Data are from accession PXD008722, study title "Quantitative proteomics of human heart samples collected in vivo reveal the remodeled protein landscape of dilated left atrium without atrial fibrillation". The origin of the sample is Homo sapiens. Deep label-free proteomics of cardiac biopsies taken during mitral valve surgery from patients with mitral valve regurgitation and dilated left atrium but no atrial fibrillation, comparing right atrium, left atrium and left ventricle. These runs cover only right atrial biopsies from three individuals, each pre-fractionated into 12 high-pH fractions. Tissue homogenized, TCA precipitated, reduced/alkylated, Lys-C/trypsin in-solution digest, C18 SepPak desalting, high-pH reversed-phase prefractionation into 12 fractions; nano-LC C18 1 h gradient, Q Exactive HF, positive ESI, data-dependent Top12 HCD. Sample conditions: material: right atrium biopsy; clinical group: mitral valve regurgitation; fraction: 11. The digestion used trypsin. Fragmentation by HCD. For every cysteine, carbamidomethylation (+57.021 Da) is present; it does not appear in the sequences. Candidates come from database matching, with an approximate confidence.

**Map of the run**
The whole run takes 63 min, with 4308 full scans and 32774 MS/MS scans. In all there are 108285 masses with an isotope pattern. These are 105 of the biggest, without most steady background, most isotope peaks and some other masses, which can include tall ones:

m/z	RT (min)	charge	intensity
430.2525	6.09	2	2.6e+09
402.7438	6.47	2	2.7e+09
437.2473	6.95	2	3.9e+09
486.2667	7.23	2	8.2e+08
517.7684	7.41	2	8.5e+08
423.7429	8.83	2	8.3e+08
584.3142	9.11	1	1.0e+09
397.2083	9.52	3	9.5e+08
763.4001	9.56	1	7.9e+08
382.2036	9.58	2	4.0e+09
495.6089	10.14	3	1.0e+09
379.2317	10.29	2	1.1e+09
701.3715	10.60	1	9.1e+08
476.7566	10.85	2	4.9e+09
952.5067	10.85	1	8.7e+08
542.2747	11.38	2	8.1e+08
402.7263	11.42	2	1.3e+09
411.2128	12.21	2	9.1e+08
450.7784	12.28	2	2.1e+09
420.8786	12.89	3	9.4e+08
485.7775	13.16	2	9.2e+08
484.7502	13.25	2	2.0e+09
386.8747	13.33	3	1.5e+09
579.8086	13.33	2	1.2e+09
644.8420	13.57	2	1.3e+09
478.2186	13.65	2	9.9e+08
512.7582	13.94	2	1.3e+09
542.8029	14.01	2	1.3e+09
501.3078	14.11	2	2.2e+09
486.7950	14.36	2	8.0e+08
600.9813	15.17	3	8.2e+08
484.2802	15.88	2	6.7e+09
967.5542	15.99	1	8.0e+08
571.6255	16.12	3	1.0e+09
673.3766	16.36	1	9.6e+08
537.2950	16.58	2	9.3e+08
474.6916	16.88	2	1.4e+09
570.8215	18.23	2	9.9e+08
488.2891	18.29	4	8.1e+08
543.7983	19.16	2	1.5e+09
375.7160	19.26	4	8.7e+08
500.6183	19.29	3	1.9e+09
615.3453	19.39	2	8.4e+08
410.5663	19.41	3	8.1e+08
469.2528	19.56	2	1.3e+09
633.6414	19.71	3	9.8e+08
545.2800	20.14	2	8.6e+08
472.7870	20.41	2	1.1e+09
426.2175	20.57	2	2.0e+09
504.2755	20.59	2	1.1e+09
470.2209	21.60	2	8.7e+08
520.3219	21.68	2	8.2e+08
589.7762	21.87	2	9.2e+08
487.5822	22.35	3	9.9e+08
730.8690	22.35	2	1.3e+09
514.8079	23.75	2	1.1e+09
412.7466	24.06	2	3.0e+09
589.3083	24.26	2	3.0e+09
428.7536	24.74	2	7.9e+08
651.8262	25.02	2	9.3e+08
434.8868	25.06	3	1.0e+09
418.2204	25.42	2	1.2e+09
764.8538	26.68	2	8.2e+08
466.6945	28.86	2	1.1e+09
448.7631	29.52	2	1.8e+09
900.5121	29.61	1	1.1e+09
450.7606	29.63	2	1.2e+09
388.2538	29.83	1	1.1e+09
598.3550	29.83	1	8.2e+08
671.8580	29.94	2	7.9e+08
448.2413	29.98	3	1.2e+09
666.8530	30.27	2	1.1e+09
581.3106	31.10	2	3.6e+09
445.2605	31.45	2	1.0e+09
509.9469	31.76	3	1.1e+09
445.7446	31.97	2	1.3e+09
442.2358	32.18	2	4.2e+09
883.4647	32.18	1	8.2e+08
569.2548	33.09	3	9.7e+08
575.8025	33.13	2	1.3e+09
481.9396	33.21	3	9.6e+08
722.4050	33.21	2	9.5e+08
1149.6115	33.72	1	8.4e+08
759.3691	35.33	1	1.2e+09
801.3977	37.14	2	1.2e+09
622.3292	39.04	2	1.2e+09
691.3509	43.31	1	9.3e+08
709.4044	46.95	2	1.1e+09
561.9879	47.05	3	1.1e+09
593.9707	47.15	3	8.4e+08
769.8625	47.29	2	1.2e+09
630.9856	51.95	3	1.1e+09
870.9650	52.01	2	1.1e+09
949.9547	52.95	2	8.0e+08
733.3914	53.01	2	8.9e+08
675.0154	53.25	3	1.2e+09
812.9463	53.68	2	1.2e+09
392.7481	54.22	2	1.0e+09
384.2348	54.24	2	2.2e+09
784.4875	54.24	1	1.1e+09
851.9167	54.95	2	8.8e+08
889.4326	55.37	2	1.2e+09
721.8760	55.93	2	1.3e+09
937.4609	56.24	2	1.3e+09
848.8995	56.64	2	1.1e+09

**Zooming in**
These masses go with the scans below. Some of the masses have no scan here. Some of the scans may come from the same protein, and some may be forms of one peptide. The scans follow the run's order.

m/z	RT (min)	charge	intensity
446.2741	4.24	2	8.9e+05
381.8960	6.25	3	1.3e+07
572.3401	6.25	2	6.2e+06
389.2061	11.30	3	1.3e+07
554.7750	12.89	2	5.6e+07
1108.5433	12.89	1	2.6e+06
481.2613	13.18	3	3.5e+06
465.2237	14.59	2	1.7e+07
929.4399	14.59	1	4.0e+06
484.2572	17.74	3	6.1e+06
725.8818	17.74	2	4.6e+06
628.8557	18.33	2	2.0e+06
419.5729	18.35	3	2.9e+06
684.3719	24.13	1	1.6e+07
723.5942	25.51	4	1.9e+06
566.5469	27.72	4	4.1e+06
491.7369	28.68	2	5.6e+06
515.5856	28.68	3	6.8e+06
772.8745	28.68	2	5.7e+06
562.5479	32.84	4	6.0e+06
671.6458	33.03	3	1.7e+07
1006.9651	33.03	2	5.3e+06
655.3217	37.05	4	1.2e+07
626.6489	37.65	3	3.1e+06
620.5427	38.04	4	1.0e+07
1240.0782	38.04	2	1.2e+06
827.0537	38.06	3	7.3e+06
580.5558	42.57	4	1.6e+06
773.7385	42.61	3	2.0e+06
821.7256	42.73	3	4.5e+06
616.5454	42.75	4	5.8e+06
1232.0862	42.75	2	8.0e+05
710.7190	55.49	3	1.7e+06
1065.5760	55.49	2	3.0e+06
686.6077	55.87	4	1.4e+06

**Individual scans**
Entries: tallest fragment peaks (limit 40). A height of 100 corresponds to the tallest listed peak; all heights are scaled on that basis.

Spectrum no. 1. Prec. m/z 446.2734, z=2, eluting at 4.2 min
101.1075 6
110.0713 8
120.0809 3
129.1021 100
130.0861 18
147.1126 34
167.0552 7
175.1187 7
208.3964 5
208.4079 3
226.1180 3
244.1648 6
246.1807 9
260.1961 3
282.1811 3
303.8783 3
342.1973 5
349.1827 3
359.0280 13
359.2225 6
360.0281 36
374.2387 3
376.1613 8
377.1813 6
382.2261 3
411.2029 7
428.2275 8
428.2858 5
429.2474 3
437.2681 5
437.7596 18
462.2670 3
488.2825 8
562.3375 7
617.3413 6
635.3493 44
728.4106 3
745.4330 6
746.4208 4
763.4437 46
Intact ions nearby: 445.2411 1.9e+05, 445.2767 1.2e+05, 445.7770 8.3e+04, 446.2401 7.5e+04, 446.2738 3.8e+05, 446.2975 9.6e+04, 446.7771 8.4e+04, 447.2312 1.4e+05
Labelled peaks: y1 +K 147.1126, y2 +L 260.1961, y3 +N 374.2387, y4 +N 488.2825, y5 +F 635.3493, y6 +K 763.4437, y6++ 382.2261, b6 745.4330, y1-H2O 129.1021, y1-NH3 130.0861, y6-NH3 746.4208, b6-NH3 728.4106, a1 101.1075, precursor-H2O++ 437.2681, precursor-NH3++ 437.7596, internal FNN 376.1613, immonium F 120.0809
Peptide call: KKFNNLK (firm, 99%)
Protein: Coiled-coil domain-containing protein 141 (CCDC141, Q6ZP82)

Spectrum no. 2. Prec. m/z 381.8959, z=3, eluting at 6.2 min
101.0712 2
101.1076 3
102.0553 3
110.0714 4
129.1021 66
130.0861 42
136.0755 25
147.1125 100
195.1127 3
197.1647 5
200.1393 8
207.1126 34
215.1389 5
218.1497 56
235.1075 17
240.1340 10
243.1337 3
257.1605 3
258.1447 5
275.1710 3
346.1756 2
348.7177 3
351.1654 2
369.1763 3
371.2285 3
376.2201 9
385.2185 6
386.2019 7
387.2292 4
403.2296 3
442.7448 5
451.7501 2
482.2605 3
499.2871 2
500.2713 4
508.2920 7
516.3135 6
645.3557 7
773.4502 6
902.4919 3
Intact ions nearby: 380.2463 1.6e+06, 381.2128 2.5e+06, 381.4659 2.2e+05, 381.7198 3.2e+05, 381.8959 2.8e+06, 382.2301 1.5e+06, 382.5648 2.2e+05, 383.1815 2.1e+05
Labelled peaks: y1 +K 147.1125, y2 +Q 275.1710, y3 +Q 403.2296, y4 +I 516.3135, y5 +E 645.3557, y6 +K 773.4502, y6++ 387.2292, y7 +E 902.4919, y7++ 451.7501, y8++ +I 508.2920, b3 +KIE 371.2285, b8++ 499.2871, y1-H2O 129.1021, y1-NH3 130.0861, y2-H2O 257.1605, y2-NH3 258.1447, y3-H2O 385.2185, y3-NH3 386.2019, y7-H2O++ 442.7448, a1 101.1076, precursor-NH3+++ 376.2201, internal IE-CO 215.1389, internal IE 243.1337, internal IEKE 500.2713, immonium Q 101.0712, immonium E 102.0553
Peptide call: KIEKEIQQK (firm, 99%)
Protein: Leucine--tRNA ligase, cytoplasmic (LARS1, Q9P2J5)

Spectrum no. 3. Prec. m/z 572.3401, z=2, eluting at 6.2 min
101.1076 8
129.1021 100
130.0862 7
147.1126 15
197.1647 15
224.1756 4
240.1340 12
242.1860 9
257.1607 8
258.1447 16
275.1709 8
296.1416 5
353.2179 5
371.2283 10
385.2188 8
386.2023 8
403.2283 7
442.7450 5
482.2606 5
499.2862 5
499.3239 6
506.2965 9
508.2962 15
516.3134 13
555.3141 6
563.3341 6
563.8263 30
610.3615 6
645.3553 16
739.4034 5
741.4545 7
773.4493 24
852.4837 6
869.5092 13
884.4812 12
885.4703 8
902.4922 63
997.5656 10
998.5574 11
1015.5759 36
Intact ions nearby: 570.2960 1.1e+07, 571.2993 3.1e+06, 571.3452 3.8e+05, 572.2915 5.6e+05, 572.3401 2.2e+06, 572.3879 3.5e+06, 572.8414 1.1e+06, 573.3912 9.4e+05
The same neutral mass as scan 2, at another charge and at about the same time. The peaks in common include scan 2's y1, y2, y3, y4, y5, y6, y7 and y8++.
Labelled peaks: y1 +K 147.1126, y2 +Q 275.1709, y3 +Q 403.2283, y4 +I 516.3134, y5 +E 645.3553, y6 +K 773.4493, y7 +E 902.4922, y8 +I 1015.5759, y8++ 508.2962, b2 +KI 242.1860, b3 +E 371.2283, b4 +K 499.3239, b6 +EI 741.4545, b7 +Q 869.5092, b8 +Q 997.5656, b8++ 499.2862, y1-H2O 129.1021, y1-NH3 130.0862, y2-H2O 257.1607, y2-NH3 258.1447, y3-H2O 385.2188, y3-NH3 386.2023, y7-H2O 884.4812, y7-NH3 885.4703, y7-H2O++ 442.7450, y8-NH3 998.5574, b2-H2O 224.1756, b3-H2O 353.2179, b7-NH3 852.4837, a1 101.1076, precursor-H2O++ 563.3341, precursor-NH3++ 563.8263
Peptide call: KIEKEIQQK (firm, 99%)
Protein: Leucine--tRNA ligase, cytoplasmic (LARS1, Q9P2J5)

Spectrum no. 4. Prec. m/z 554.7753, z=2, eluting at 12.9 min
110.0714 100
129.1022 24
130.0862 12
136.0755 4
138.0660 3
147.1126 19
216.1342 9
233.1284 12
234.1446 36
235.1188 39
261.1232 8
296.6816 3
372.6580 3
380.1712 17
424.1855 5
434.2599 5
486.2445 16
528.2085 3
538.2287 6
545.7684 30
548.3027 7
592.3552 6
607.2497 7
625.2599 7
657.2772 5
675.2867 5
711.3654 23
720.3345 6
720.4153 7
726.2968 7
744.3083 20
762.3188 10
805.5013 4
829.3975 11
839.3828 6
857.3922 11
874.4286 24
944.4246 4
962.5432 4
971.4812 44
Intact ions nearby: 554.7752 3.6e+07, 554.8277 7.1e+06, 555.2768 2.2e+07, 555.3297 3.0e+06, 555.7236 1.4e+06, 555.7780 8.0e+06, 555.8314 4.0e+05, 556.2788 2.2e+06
Labelled peaks: y1 +K 147.1126, y2 +S 234.1446, y4 +SI 434.2599, y5 +N 548.3027, y6 +Y 711.3654, y7 +Y 874.4286, y8 +P 971.4812, y8++ 486.2445, b2 +HP 235.1188, b5 +YYN 675.2867, b6 +S 762.3188, y1-H2O 129.1022, y1-NH3 130.0862, y2-H2O 216.1342, b3-H2O 380.1712, b5-H2O 657.2772, b6-H2O 744.3083, b6-H2O++ 372.6580, b7-H2O 857.3922, b8-H2O 944.4246, precursor-H2O++ 545.7684, internal PY-CO 233.1284, internal PY 261.1232, internal PYY 424.1855, internal YYNS 528.2085, internal PYYN 538.2287, internal PYYNS 625.2599, immonium H 110.0714, immonium Y 136.0755
Peptide call: HPYYNSISK (firm, 99%)
Protein: Phosphoglycerate mutase 2 (PGAM2, P15259)

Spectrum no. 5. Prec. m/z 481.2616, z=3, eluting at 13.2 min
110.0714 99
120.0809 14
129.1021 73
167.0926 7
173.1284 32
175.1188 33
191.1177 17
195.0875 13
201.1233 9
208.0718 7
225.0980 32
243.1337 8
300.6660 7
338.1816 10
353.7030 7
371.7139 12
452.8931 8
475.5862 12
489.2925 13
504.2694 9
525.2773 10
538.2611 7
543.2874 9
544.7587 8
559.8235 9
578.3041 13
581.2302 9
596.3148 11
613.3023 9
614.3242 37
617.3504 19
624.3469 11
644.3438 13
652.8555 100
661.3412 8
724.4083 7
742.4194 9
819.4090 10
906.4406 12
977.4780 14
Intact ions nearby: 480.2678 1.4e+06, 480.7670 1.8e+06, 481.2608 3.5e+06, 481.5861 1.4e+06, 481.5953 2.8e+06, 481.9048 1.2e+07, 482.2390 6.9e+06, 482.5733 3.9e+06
Labelled peaks: y1 +R 175.1188, y8++ 559.8235, y9++ +E 624.3469, y10++ +G 652.8555, b2 +HG 195.0875, b5 +EEQ 581.2302, y3-NH3 504.2694, y4-NH3 617.3504, y10-NH3++ 644.3438, a2 167.0926, precursor-NH3+++ 475.5862, immonium H 110.0714
Peptide call: HGEEQVKIW(kyn)RR (good, 85%)
Protein: Phosphoglycerate mutase 2 (PGAM2, P15259)

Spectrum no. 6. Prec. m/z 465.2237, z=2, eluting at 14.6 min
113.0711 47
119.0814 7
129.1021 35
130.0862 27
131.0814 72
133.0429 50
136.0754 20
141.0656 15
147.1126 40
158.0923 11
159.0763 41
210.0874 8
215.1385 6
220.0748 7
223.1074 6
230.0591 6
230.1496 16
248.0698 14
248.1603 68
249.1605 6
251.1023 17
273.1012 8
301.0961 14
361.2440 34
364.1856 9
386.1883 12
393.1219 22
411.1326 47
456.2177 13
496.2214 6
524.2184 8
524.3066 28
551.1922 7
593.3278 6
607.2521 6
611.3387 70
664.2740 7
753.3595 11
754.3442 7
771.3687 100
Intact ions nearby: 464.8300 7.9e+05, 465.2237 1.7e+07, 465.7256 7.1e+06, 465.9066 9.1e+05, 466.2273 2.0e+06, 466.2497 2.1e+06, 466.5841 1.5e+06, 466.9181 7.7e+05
Labelled peaks: y1 +K 147.1126, y2 +T 248.1603, y3 +L 361.2440, y4 +Y 524.3066, y5 +S 611.3387, y6 +C 771.3687, y6++ 386.1883, b2 +GT 159.0763, y1-H2O 129.1021, y1-NH3 130.0862, y2-H2O 230.1496, y5-H2O 593.3278, y6-H2O 753.3595, y6-NH3 754.3442, b2-H2O 141.0656, b3-H2O 301.0961, b5-H2O 551.1922, b6-H2O 664.2740, a2 131.0814, precursor-H2O++ 456.2177, internal LT 215.1385, internal CS-CO 220.0748, internal SY-CO 223.1074, internal CS-H2O 230.0591, internal CS 248.0698, internal SY 251.1023, internal SYL 364.1856, internal CSY-H2O 393.1219, internal CSY 411.1326, internal CSYL 524.2184, immonium C(cam) 133.0429, immonium Y 136.0754
Peptide call: GTCSYLTK (firm, 99%)
Protein: Phosphorylase b kinase regulatory subunit beta (PHKB, Q93100)

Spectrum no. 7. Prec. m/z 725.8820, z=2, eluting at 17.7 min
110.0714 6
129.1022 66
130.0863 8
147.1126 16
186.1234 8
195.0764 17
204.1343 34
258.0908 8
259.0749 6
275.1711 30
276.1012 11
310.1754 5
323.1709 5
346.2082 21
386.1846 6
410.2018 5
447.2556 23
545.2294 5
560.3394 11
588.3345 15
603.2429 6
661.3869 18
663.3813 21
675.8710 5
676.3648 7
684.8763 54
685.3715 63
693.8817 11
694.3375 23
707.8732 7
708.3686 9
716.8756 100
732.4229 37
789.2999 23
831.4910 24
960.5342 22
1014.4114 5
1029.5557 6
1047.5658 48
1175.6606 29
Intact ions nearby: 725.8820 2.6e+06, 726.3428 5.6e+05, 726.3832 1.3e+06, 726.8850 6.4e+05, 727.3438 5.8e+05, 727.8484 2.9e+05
Labelled peaks: y1 +K 147.1126, y2 +G 204.1343, y3 +A 275.1711, y4 +A 346.2082, y5 +T 447.2556, y6 +L 560.3394, y7 +T 661.3869, y8 +A 732.4229, y9 +V 831.4910, y10 +E 960.5342, y11 +S 1047.5658, y12 +K 1175.6606, y12++ 588.3345, b2 +QM(ox) 276.1012, y1-H2O 129.1022, y1-NH3 130.0863, y2-H2O 186.1234, y11-H2O 1029.5557, b2-H2O 258.0908, b2-NH3 259.0749, b3-H2O 386.1846, b5-NH3 603.2429, precursor-CH4SO++ 693.8817, precursor-H2O++ 716.8756
Peptide call: QM(ox)KSEVATLTAAGK (firm, 99%)
Protein: ATP synthase F(1) complex subunit gamma, mitochondrial (ATP5F1C, P36542)

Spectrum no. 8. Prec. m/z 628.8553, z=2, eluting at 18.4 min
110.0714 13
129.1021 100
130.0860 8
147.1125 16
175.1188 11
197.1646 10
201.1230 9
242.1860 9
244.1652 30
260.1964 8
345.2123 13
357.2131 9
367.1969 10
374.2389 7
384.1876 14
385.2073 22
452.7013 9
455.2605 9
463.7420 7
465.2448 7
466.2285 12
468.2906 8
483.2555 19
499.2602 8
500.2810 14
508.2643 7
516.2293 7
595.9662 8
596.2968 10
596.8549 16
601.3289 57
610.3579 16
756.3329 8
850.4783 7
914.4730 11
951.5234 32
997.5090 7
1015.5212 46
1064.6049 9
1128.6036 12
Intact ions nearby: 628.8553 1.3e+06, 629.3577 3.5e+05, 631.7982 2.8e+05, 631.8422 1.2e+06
Labelled peaks: y1 +K 147.1125, y2 +L 260.1964, y4 +HA 468.2906, y8 914.4730, y9 +T 1015.5212, y9++ 508.2643, y10 +I 1128.6036, b2 +KI 242.1860, b8++ 463.7420, b9 +A 997.5090, b9++ 499.2602, y1-H2O 129.1021, y1-NH3 130.0860, y8-CH4SO 850.4783, y9-CH4SO 951.5234, y10-CH4SO 1064.6049, precursor-CH4SO++ 596.8549, immonium H 110.0714
Peptide call: KITGEIM(ox)HALK (firm, 99%)
Protein: PDZ and LIM domain protein 7 (PDLIM7, Q9NR12)

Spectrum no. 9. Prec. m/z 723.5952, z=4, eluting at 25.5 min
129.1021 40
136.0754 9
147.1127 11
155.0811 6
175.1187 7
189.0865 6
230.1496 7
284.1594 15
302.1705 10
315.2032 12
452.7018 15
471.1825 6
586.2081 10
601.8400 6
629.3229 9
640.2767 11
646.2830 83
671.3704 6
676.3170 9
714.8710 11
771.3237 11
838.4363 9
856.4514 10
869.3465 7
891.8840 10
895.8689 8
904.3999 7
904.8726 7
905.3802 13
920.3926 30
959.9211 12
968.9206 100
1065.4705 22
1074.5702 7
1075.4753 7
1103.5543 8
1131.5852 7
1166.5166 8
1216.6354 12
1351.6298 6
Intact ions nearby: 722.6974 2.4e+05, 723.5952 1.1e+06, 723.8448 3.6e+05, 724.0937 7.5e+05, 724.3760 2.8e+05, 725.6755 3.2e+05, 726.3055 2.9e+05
Labelled peaks: y1 +K 147.1127, y6 869.3465, y8 +PV 1065.4705, y9 +T 1166.5166, y11 +GK 1351.6298, y11++ 676.3170, b2 +TS 189.0865, b3 +I 302.1705, b7 671.3704, b10 +AGG 856.4514, y1-H2O 129.1021, y18-NH3++ 959.9211, b3-H2O 284.1594, b10-H2O 838.4363
Peptide call: TSIVQAAAGGVPGGGSNN(deam)GKTPVCHQCHK selected as M+1 (fair, 80%) or TSIVQAAAGGVPGGGSN(deam)NGKTPVCHQCHK selected as M+1 (speculative, 10%)
Protein: PDZ and LIM domain protein 7 (PDLIM7, Q9NR12)

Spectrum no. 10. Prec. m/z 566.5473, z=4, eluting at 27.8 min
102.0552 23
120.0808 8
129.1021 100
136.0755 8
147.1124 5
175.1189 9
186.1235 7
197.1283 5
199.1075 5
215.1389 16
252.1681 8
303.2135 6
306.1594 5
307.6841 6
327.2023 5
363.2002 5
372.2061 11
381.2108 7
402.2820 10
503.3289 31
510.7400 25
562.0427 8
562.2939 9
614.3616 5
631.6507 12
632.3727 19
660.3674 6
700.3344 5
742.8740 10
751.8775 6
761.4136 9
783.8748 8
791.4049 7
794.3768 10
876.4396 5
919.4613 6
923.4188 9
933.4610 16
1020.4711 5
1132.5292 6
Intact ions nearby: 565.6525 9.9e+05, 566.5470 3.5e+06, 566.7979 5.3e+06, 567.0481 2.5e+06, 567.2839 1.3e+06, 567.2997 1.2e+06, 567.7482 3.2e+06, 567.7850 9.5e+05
Labelled peaks: y1 +K 147.1124, y2 +R 303.2135, y3 +V 402.2820, y4 +T 503.3289, y4++ 252.1681, y5 +E 632.3727, y6 +E 761.4136, y6++ 381.2108, y7 +D 876.4396, y8 +G 933.4610, y13++ 783.8748, y16+++ +PTK 631.6507, b13++ 751.8775, y1-H2O 129.1021, y5-H2O 614.3616, y5-H2O++ 307.6841, y6-H2O++ 372.2061, b13-H2O++ 742.8740, a1 102.0552, a2 215.1389, precursor-H2O++++ 562.0427, precursor-NH3++++ 562.2939, internal PT 199.1075, internal KPT 327.2023, internal PTKPM(ox)Q(deam) 700.3344, immonium F 120.0808
Peptide call: ELKPTKPM(ox)Q(deam)FLGDEETVRK (good, 90%)
Protein: Phosphoglycerate mutase 2 (PGAM2, P15259)

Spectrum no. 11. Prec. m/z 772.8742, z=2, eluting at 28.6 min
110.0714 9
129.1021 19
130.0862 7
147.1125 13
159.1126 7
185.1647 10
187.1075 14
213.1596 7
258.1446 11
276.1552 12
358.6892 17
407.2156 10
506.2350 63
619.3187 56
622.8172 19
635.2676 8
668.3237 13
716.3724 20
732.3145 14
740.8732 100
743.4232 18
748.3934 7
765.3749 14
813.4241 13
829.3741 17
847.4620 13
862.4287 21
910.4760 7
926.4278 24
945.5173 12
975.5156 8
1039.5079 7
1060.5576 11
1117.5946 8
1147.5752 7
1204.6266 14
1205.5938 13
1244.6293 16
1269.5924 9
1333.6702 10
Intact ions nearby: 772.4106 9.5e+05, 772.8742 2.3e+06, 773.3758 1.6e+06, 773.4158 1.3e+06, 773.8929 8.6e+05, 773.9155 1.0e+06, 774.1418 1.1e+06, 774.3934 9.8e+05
Labelled peaks: y1 +K 147.1125, y2 +E 276.1552, y5 +PM(ox)D 635.2676, y7 +PP 829.3741, y8 +P 926.4278, y9 +I 1039.5079, b4 506.2350, b5 +I 619.3187, b6 +P 716.3724, b6++ 358.6892, b7 +P 813.4241, b7++ 407.2156, b8 +P 910.4760, b11 +PM(ox)D 1269.5924, y1-H2O 129.1021, y1-NH3 130.0862, y2-H2O 258.1446, y6-CH4SO 668.3237, y7-CH4SO 765.3749, y8-CH4SO 862.4287, y9-CH4SO 975.5156, b11-CH4SO 1205.5938, precursor-CH4SO++ 740.8732
Peptide call: RSFDIPPPPM(ox)DEK (firm, 99%)
Protein: Phosphoglycerate mutase 2 (PGAM2, P15259)

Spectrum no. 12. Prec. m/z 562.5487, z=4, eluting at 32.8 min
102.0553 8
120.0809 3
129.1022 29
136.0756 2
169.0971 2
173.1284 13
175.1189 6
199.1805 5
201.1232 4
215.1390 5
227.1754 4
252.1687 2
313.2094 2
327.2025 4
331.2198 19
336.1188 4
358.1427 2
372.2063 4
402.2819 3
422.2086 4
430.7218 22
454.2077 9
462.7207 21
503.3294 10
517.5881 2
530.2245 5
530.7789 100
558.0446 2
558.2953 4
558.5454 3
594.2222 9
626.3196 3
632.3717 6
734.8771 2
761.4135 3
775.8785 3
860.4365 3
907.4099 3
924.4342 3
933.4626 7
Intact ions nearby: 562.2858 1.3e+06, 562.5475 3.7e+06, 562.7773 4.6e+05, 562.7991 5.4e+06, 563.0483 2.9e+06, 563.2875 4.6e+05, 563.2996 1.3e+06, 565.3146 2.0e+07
Relative to scan 10, this peptide measures about 15.99 Da lighter. The peaks in common include that scan's y3, y4, y4++, y5, y6 and y8. Shifted by that mass, divided by the ion's charge: scan 10's y13++ to 775.8785, y16+++ to 626.3196.
Labelled peaks: y3 +VRK 402.2819, y4 +T 503.3294, y4++ 252.1687, y5 +E 632.3717, y6 +E 761.4135, y8 +GD 933.4626, y13++ 775.8785, y13+++ 517.5881, y16+++ +PTK 626.3196, y1-H2O 129.1022, y6-H2O++ 372.2063, b13-H2O++ 734.8771, a1 102.0553, a2 215.1390, precursor-H2O++++ 558.0446, precursor-NH3++++ 558.2953, immonium F 120.0809, precursor-NH3++++ 13C 558.5454
Peptide call: ELKPTKPMQ(deam)FLGDEETVRK (fair, 80%)
Protein: Phosphoglycerate mutase 2 (PGAM2, P15259), if the peptide is right

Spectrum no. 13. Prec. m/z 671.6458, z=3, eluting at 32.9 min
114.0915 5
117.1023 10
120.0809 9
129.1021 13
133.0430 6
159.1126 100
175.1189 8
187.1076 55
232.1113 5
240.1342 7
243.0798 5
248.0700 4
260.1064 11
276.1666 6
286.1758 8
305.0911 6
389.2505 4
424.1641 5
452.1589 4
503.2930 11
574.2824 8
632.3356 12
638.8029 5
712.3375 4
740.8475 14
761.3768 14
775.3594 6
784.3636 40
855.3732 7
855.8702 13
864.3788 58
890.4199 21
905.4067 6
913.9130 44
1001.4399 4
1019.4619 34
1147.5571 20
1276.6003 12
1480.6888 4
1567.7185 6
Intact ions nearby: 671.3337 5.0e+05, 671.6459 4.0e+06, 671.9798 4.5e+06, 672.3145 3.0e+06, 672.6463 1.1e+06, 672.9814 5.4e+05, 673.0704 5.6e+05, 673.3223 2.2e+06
Labelled peaks: y1 +R 175.1189, y2 +T 276.1666, y3 +L 389.2505, y4 +N 503.2930, y5 +E 632.3356, y6 +E 761.3768, y7 +E 890.4199, y8 +E 1019.4619, y9 +K 1147.5571, y9++ 574.2824, y10 +E 1276.6003, y10++ 638.8029, y11++ +F 712.3375, y12 +G 1480.6888, y12++ 740.8475, y13 +S 1567.7185, y13++ 784.3636, y14++ +C 864.3788, y15++ +V 913.9130, b2 +SV 187.1076, b3 +V 286.1758, y13-H2O++ 775.3594, y14-H2O++ 855.3732, y14-NH3++ 855.8702, y15-NH3++ 905.4067, a2 159.1126, internal VC-CO 232.1113, internal CS 248.0700, internal VC 260.1064, internal CSG 305.0911, internal CSGF 452.1589, immonium F 120.0809, immonium C(cam) 133.0430
Peptide call: SVVCSGFEKEEEENLTR (firm, 99%)
Protein: Cx9C motif-containing protein 4 (CMC4, P56277)

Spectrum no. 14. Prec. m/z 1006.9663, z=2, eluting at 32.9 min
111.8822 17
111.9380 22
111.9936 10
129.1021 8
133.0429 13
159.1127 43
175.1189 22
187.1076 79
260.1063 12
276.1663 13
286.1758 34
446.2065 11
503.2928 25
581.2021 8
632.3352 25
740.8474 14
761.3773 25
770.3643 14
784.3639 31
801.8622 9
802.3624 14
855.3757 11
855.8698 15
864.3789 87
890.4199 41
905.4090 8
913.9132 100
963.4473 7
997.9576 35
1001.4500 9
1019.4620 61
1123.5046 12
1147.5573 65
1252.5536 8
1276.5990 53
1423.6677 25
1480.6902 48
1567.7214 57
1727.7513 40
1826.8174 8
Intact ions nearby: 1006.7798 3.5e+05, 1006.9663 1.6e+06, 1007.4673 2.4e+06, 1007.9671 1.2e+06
Same neutral mass as scan 13, in a different charge state and at about the same time. Recurring here: that scan's y9, y10, y12, y12++, y13, y13++, y14++ and y15++.
Labelled peaks: y1 +R 175.1189, y2 +T 276.1663, y4 +NL 503.2928, y5 +E 632.3352, y6 +E 761.3773, y7 +E 890.4199, y8 +E 1019.4620, y9 +K 1147.5573, y10 +E 1276.5990, y11 +F 1423.6677, y12 +G 1480.6902, y12++ 740.8474, y13 +S 1567.7214, y13++ 784.3639, y14 +C 1727.7513, y14++ 864.3789, y15 +V 1826.8174, y15++ 913.9132, y16++ +V 963.4473, b2 +SV 187.1076, b3 +V 286.1758, b4 +C 446.2065, b10 1123.5046, b11 +E 1252.5536, y8-H2O 1001.4500, y14-H2O++ 855.3757, y14-NH3++ 855.8698, a2 159.1127, precursor-H2O++ 997.9576, internal VC 260.1063, immonium C(cam) 133.0429
Peptide call: SVVCSGFEKEEEENLTR (firm, 99%)
Protein: Cx9C motif-containing protein 4 (CMC4, P56277)

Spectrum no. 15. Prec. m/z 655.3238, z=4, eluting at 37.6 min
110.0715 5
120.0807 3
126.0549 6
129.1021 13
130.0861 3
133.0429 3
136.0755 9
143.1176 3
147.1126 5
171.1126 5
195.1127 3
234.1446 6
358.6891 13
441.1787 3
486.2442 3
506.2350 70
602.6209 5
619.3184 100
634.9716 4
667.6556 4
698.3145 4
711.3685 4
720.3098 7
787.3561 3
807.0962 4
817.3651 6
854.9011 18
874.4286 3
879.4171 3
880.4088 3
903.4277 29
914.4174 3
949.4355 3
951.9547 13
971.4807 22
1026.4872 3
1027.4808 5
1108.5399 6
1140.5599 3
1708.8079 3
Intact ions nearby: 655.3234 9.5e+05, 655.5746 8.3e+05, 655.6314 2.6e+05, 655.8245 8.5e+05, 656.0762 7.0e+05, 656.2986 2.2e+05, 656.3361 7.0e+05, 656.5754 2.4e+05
Relative to scan 4, this peptide measures about 1509.73 Da heavier. The peaks in common include that scan's y1, y2, y6, y7, y8 and y8++.
Labelled peaks: y1 +K 147.1126, y2 +S 234.1446, y6 711.3685, y7 +Y 874.4286, y8 +P 971.4807, y8++ 486.2442, y9 +H 1108.5399, y14 1708.8079, y14++ 854.9011, y15++ +P 903.4277, y15+++ 602.6209, y16++ +P 951.9547, y16+++ 634.9716, b4 506.2350, b5 +I 619.3184, b6++ +P 358.6891, y1-H2O 129.1021, y1-NH3 130.0861, b17-NH3++ 1027.4808, internal PP 195.1127, internal YYN 441.1787, internal PPMDEK 698.3145, immonium H 110.0715, immonium F 120.0807, immonium Y 136.0755
Peptide call: RSFDIPPPPMDEKHPYYNSISK (firm, 99%)
Protein: Phosphoglycerate mutase 2 (PGAM2, P15259)

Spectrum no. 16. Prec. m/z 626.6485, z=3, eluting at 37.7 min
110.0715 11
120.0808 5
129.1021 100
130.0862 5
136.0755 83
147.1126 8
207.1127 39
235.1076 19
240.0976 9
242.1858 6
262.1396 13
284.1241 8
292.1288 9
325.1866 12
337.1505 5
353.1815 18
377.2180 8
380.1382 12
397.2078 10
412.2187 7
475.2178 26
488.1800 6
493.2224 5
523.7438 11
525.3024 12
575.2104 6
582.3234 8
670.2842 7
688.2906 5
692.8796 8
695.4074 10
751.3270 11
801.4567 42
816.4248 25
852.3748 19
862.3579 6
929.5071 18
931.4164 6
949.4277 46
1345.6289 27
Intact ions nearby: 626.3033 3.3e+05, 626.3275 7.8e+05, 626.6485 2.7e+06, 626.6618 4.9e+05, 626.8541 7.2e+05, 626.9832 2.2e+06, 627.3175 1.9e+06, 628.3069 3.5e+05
Labelled peaks: y2 +KD 262.1396, y6 751.3270, y7 +T 852.3748, y8 +P 949.4277, y8++ 475.2178, y12 1345.6289, b2 +YA 235.1076, b3 +G 292.1288, b8 816.4248, b9 +L 929.5071, y8-H2O 931.4164, a2 207.1127, internal LK 242.1858, internal PGE 284.1241, internal PGEL 397.2078, internal KPGE 412.2187, internal PTCE 488.1800, internal PTCES 575.2104, immonium Y 136.0755
Peptide call: YAGLKPGELPTCESLKD (firm, 99%)
Protein: Phosphoglycerate mutase 2 (PGAM2, P15259)

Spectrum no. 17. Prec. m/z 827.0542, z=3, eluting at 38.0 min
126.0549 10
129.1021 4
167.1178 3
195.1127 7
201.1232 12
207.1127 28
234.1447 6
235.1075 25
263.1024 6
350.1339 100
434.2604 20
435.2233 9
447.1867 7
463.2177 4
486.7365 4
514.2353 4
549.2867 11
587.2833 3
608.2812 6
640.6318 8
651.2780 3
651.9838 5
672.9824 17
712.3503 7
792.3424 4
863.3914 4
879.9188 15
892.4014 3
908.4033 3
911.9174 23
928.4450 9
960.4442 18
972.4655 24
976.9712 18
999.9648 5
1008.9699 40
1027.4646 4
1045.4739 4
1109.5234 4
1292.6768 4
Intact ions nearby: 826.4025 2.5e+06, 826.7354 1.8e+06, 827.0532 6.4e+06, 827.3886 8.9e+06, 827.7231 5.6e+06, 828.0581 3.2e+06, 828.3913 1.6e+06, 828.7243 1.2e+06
Labelled peaks: y2 +SK 234.1447, y4 +SI 434.2604, y5 +N(deam) 549.2867, y6 +Y 712.3503, y8 +PY 972.4655, y8++ 486.7365, y9 +H 1109.5234, y14++ 863.3914, y15++ +P 911.9174, y16++ +P 960.4442, y17++ +P 1008.9699, b2 +SF 235.1075, b3 +D 350.1339, b4 +I 463.2177, y1-H2O 129.1021, y15-CH4SO++ 879.9188, y16-CH4SO++ 928.4450, y17-CH4SO++ 976.9712, y17-H2O++ 999.9648, a2 207.1127, a4 435.2233, internal PP-CO 167.1178, internal PP 195.1127, internal SI 201.1232, internal FD 263.1024, internal PPPPM(ox)D 651.2780
Peptide call: SFDIPPPPM(ox)DEKHPYYN(deam)SISK (good, 95%)
Protein: Phosphoglycerate mutase 2 (PGAM2, P15259)

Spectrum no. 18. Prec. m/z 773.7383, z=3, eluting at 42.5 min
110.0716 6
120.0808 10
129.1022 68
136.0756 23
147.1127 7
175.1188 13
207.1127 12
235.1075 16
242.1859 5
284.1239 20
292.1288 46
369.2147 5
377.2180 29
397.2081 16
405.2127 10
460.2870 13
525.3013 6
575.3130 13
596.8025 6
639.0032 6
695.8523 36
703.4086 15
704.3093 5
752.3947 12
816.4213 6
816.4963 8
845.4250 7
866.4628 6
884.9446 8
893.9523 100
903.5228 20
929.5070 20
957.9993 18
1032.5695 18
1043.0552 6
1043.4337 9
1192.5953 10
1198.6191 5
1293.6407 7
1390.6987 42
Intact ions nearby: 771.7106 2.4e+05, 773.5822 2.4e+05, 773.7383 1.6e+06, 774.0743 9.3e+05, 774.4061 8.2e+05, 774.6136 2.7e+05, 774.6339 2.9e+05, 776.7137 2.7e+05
Against scan 16, this peptide measures about 441.27 Da heavier. The peaks in common include that scan's b2, b3, b8 and b9. Moved by the same mass, divided by the ion's charge: scan 16's y2 to 703.4086 (y6 here), y6 to 1192.5953 (y10 here), y7 to 1293.6407 (y11 here), y8 to 1390.6987 (y12 here), y8++ to 695.8523 (y12++ here).
Labelled peaks: y1 +R 175.1188, y4 +TIA 460.2870, y5 +D 575.3130, y6 +K 703.4086, y7 +L 816.4963, y8 +S 903.5228, y9 +E 1032.5695, y10 +C 1192.5953, y10++ 596.8025, y11 +T 1293.6407, y12 +P 1390.6987, y12++ 695.8523, y13++ +L 752.3947, y15++ +GE 845.4250, y16++ +P 893.9523, y17++ +K 957.9993, y19++ +GL 1043.0552, b2 +YA 235.1075, b3 +G 292.1288, b4 +L 405.2127, b8 816.4213, b9 +L 929.5070, y16-H2O++ 884.9446, a2 207.1127, a4 377.2180, internal LK 242.1859, internal PGE 284.1239, internal PGEL 397.2081, immonium Y 136.0756
Peptide call: YAGLKPGELPTCESLKDTIAR (firm, 99%)
Protein: Phosphoglycerate mutase 2 (PGAM2, P15259)

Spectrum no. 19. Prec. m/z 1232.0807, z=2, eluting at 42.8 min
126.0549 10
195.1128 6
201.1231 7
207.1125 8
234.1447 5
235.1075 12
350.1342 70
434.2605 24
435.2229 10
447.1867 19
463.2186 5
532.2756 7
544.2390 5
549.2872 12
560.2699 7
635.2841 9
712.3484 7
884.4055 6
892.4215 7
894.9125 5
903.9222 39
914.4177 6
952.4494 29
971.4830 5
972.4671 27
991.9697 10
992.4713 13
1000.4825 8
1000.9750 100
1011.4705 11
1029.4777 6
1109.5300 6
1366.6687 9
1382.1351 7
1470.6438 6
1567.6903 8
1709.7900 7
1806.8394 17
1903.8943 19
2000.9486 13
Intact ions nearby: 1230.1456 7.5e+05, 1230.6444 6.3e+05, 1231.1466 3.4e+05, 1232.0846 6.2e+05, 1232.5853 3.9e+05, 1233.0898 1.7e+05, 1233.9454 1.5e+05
Compared with scan 17, this peptide measures about 15.99 Da lighter. Shared peaks include scan 17's b3, b4, y2, y4, y5, y6, y8 and y9. Shifted by that mass, divided by the ion's charge: scan 17's y15++ to 903.9222, y16++ to 952.4494, y17++ to 1000.9750.
Labelled peaks: y2 +SK 234.1447, y4 +SI 434.2605, y5 +N(deam) 549.2872, y6 +Y 712.3484, y8 +PY 972.4671, y9 +H 1109.5300, y11 +EK 1366.6687, y14 +PMD 1709.7900, y15 +P 1806.8394, y15++ 903.9222, y16 +P 1903.8943, y16++ 952.4494, y17 +P 2000.9486, y17++ 1000.9750, b2 +SF 235.1075, b3 +D 350.1342, b4 +I 463.2186, b5 +P 560.2699, y15-H2O++ 894.9125, y17-H2O++ 991.9697, a2 207.1125, a4 435.2229, a5 532.2756, internal PP 195.1128, internal SI 201.1231, internal PPPPMD 635.2841, y17-H2O++ 13C 992.4713
Peptide call: SFDIPPPPMDEKHPYYN(deam)SISK (firm, 99%)
Protein: Phosphoglycerate mutase 2 (PGAM2, P15259)

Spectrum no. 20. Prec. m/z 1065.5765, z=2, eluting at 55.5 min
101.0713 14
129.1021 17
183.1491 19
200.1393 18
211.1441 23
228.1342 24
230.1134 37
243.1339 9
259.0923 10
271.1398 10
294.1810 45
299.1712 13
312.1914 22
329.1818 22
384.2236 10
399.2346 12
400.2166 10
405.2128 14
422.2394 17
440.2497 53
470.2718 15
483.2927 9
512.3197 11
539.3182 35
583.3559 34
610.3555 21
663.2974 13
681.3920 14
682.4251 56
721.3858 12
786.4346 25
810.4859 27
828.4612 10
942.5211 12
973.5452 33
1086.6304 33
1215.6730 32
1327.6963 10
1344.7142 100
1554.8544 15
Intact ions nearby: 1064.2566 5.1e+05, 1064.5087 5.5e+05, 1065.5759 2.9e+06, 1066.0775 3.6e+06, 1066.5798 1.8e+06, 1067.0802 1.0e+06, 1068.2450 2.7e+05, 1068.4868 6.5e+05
Labelled peaks: y8 786.4346, b2 +AK 200.1393, b4 +AQ 399.2346, b5 +A 470.2718, b6 +L 583.3559, b7 +V 682.4251, b8 +Q 810.4859, b9 +Y 973.5452, b10 +L 1086.6304, b11 +E 1215.6730, b12 +E 1344.7142, b13++ +P 721.3858, b14 +L 1554.8544, b15++ +T 828.4612, y3-H2O 230.1134, y4-H2O 329.1818, b12-NH3 1327.6963, internal PL-CO 183.1491, internal PL 211.1441, internal VQ 228.1342, internal LE 243.1339, internal EE 259.0923, internal AQA 271.1398, internal PLT-H2O 294.1810, internal QVA 299.1712, internal PLT 312.1914, internal AQAL 384.2236, internal TQVA 400.2166, internal QYL 405.2128, internal PLTQ 440.2497, internal PLTQV 539.3182, internal PLTQVA 610.3555, immonium Q 101.0713
Peptide call: AKAQALVQYLEEPLTQVAAS (firm, 99%)
Protein: Ragulator complex protein LAMTOR2 (LAMTOR2, Q9Y2Q5)

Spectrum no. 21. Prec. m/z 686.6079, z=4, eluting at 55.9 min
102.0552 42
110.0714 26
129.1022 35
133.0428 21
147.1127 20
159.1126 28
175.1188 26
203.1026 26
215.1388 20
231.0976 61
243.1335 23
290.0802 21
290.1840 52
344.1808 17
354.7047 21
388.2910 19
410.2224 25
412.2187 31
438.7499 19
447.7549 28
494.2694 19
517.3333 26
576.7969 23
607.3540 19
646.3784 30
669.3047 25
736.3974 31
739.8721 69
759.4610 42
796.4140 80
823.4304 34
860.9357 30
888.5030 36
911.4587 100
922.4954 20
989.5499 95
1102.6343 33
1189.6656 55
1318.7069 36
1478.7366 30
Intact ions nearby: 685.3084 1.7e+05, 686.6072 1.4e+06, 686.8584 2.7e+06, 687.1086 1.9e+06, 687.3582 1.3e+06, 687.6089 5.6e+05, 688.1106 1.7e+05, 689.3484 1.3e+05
Labelled peaks: y1 +K 147.1127, y3 +KL 388.2910, y4 +E 517.3333, y5 +E 646.3784, y6 +L 759.4610, y7 +E 888.5030, y8 +T 989.5499, y9 +L 1102.6343, y10 +S 1189.6656, y11 +E 1318.7069, y12 +C 1478.7366, y12++ 739.8721, y13++ +L 796.4140, y14++ +E 860.9357, y15++ +T 911.4587, b4 494.2694, b5 +L 607.3540, b6 +E 736.3974, b7 +S 823.4304, b7++ 412.2187, b8 +V 922.4954, b10++ +TE 576.7969, y1-H2O 129.1022, internal TE-CO 203.1026, internal LT 215.1388, internal TE 231.0976, internal LE 243.1335, internal CE 290.0802, internal TEL 344.1808, immonium E 102.0552, immonium H 110.0714, immonium C(cam) 133.0428
Peptide call: HKEVLESVTELCESLTELEEKLK (firm, 99%)
Protein: Coiled-coil domain-containing protein 141 (CCDC141, Q6ZP82)

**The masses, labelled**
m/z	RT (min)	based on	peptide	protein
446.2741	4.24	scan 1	KKFNNLK	CCDC141
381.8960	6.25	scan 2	KIEKEIQQK	LARS1
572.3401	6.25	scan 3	KIEKEIQQK	LARS1
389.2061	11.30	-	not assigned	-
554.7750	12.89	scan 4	HPYYNSISK	PGAM2
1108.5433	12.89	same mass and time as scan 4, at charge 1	HPYYNSISK	PGAM2
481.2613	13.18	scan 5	HGEEQVKIW(kyn)RR	PGAM2
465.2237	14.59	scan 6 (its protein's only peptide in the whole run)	GTCSYLTK	PHKB (rests on one peptide)
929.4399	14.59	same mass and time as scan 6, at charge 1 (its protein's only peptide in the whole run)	GTCSYLTK	PHKB (rests on one peptide)
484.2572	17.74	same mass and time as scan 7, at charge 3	QM(ox)KSEVATLTAAGK	ATP5F1C
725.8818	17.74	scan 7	QM(ox)KSEVATLTAAGK	ATP5F1C
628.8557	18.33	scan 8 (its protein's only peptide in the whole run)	KITGEIM(ox)HALK	PDLIM7 (rests on one peptide)
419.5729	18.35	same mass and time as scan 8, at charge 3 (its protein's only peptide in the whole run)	KITGEIM(ox)HALK	PDLIM7 (rests on one peptide)
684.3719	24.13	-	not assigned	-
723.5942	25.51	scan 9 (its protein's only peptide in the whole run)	TSIVQAAAGGVPGGGSNN(deam)GKTPVCHQCHK selected as M+1 (uncertain)	PDLIM7 (rests on one peptide)
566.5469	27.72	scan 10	ELKPTKPM(ox)Q(deam)FLGDEETVRK	PGAM2
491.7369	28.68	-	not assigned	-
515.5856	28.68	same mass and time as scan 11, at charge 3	RSFDIPPPPM(ox)DEK	PGAM2
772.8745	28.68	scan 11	RSFDIPPPPM(ox)DEK	PGAM2
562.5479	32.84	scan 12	ELKPTKPMQ(deam)FLGDEETVRK (uncertain)	PGAM2, if the peptide is right
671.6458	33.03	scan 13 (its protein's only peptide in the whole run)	SVVCSGFEKEEEENLTR	CMC4 (rests on one peptide)
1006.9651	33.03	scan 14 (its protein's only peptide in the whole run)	SVVCSGFEKEEEENLTR	CMC4 (rests on one peptide)
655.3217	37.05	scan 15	RSFDIPPPPMDEKHPYYNSISK	PGAM2
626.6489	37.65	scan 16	YAGLKPGELPTCESLKD	PGAM2
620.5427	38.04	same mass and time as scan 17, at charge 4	SFDIPPPPM(ox)DEKHPYYN(deam)SISK	PGAM2
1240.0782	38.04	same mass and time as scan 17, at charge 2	SFDIPPPPM(ox)DEKHPYYN(deam)SISK	PGAM2
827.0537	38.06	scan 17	SFDIPPPPM(ox)DEKHPYYN(deam)SISK	PGAM2
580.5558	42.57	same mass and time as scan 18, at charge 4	YAGLKPGELPTCESLKDTIAR	PGAM2
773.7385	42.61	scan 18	YAGLKPGELPTCESLKDTIAR	PGAM2
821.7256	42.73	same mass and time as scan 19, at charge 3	SFDIPPPPMDEKHPYYN(deam)SISK	PGAM2
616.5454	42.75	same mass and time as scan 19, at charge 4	SFDIPPPPMDEKHPYYN(deam)SISK	PGAM2
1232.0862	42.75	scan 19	SFDIPPPPMDEKHPYYN(deam)SISK	PGAM2
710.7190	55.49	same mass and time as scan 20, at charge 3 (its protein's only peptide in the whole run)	AKAQALVQYLEEPLTQVAAS	LAMTOR2 (rests on one peptide)
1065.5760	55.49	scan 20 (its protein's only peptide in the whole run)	AKAQALVQYLEEPLTQVAAS	LAMTOR2 (rests on one peptide)
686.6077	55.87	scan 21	HKEVLESVTELCESLTELEEKLK	CCDC141

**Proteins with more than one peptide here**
- Scans 1 and 21: 2 peptides of Coiled-coil domain-containing protein 141 (CCDC141, Q6ZP82). These scans cover residues 918-924 and 1097-1119 of its 1530 residues.
- Scans 4, 5, 10, 11, 15, 16, 17, 18 and 19: 8 peptides of Phosphoglycerate mutase 2 (PGAM2, P15259). These scans cover residues 107-138, 142-162 and 223-241 of its 253 residues. Scan 12 may belong here too.
- Scans 8 and 9: 2 peptides of PDZ and LIM domain protein 7 (PDLIM7, Q9NR12). These scans cover residues 259-287 and 347-357 of its 457 residues.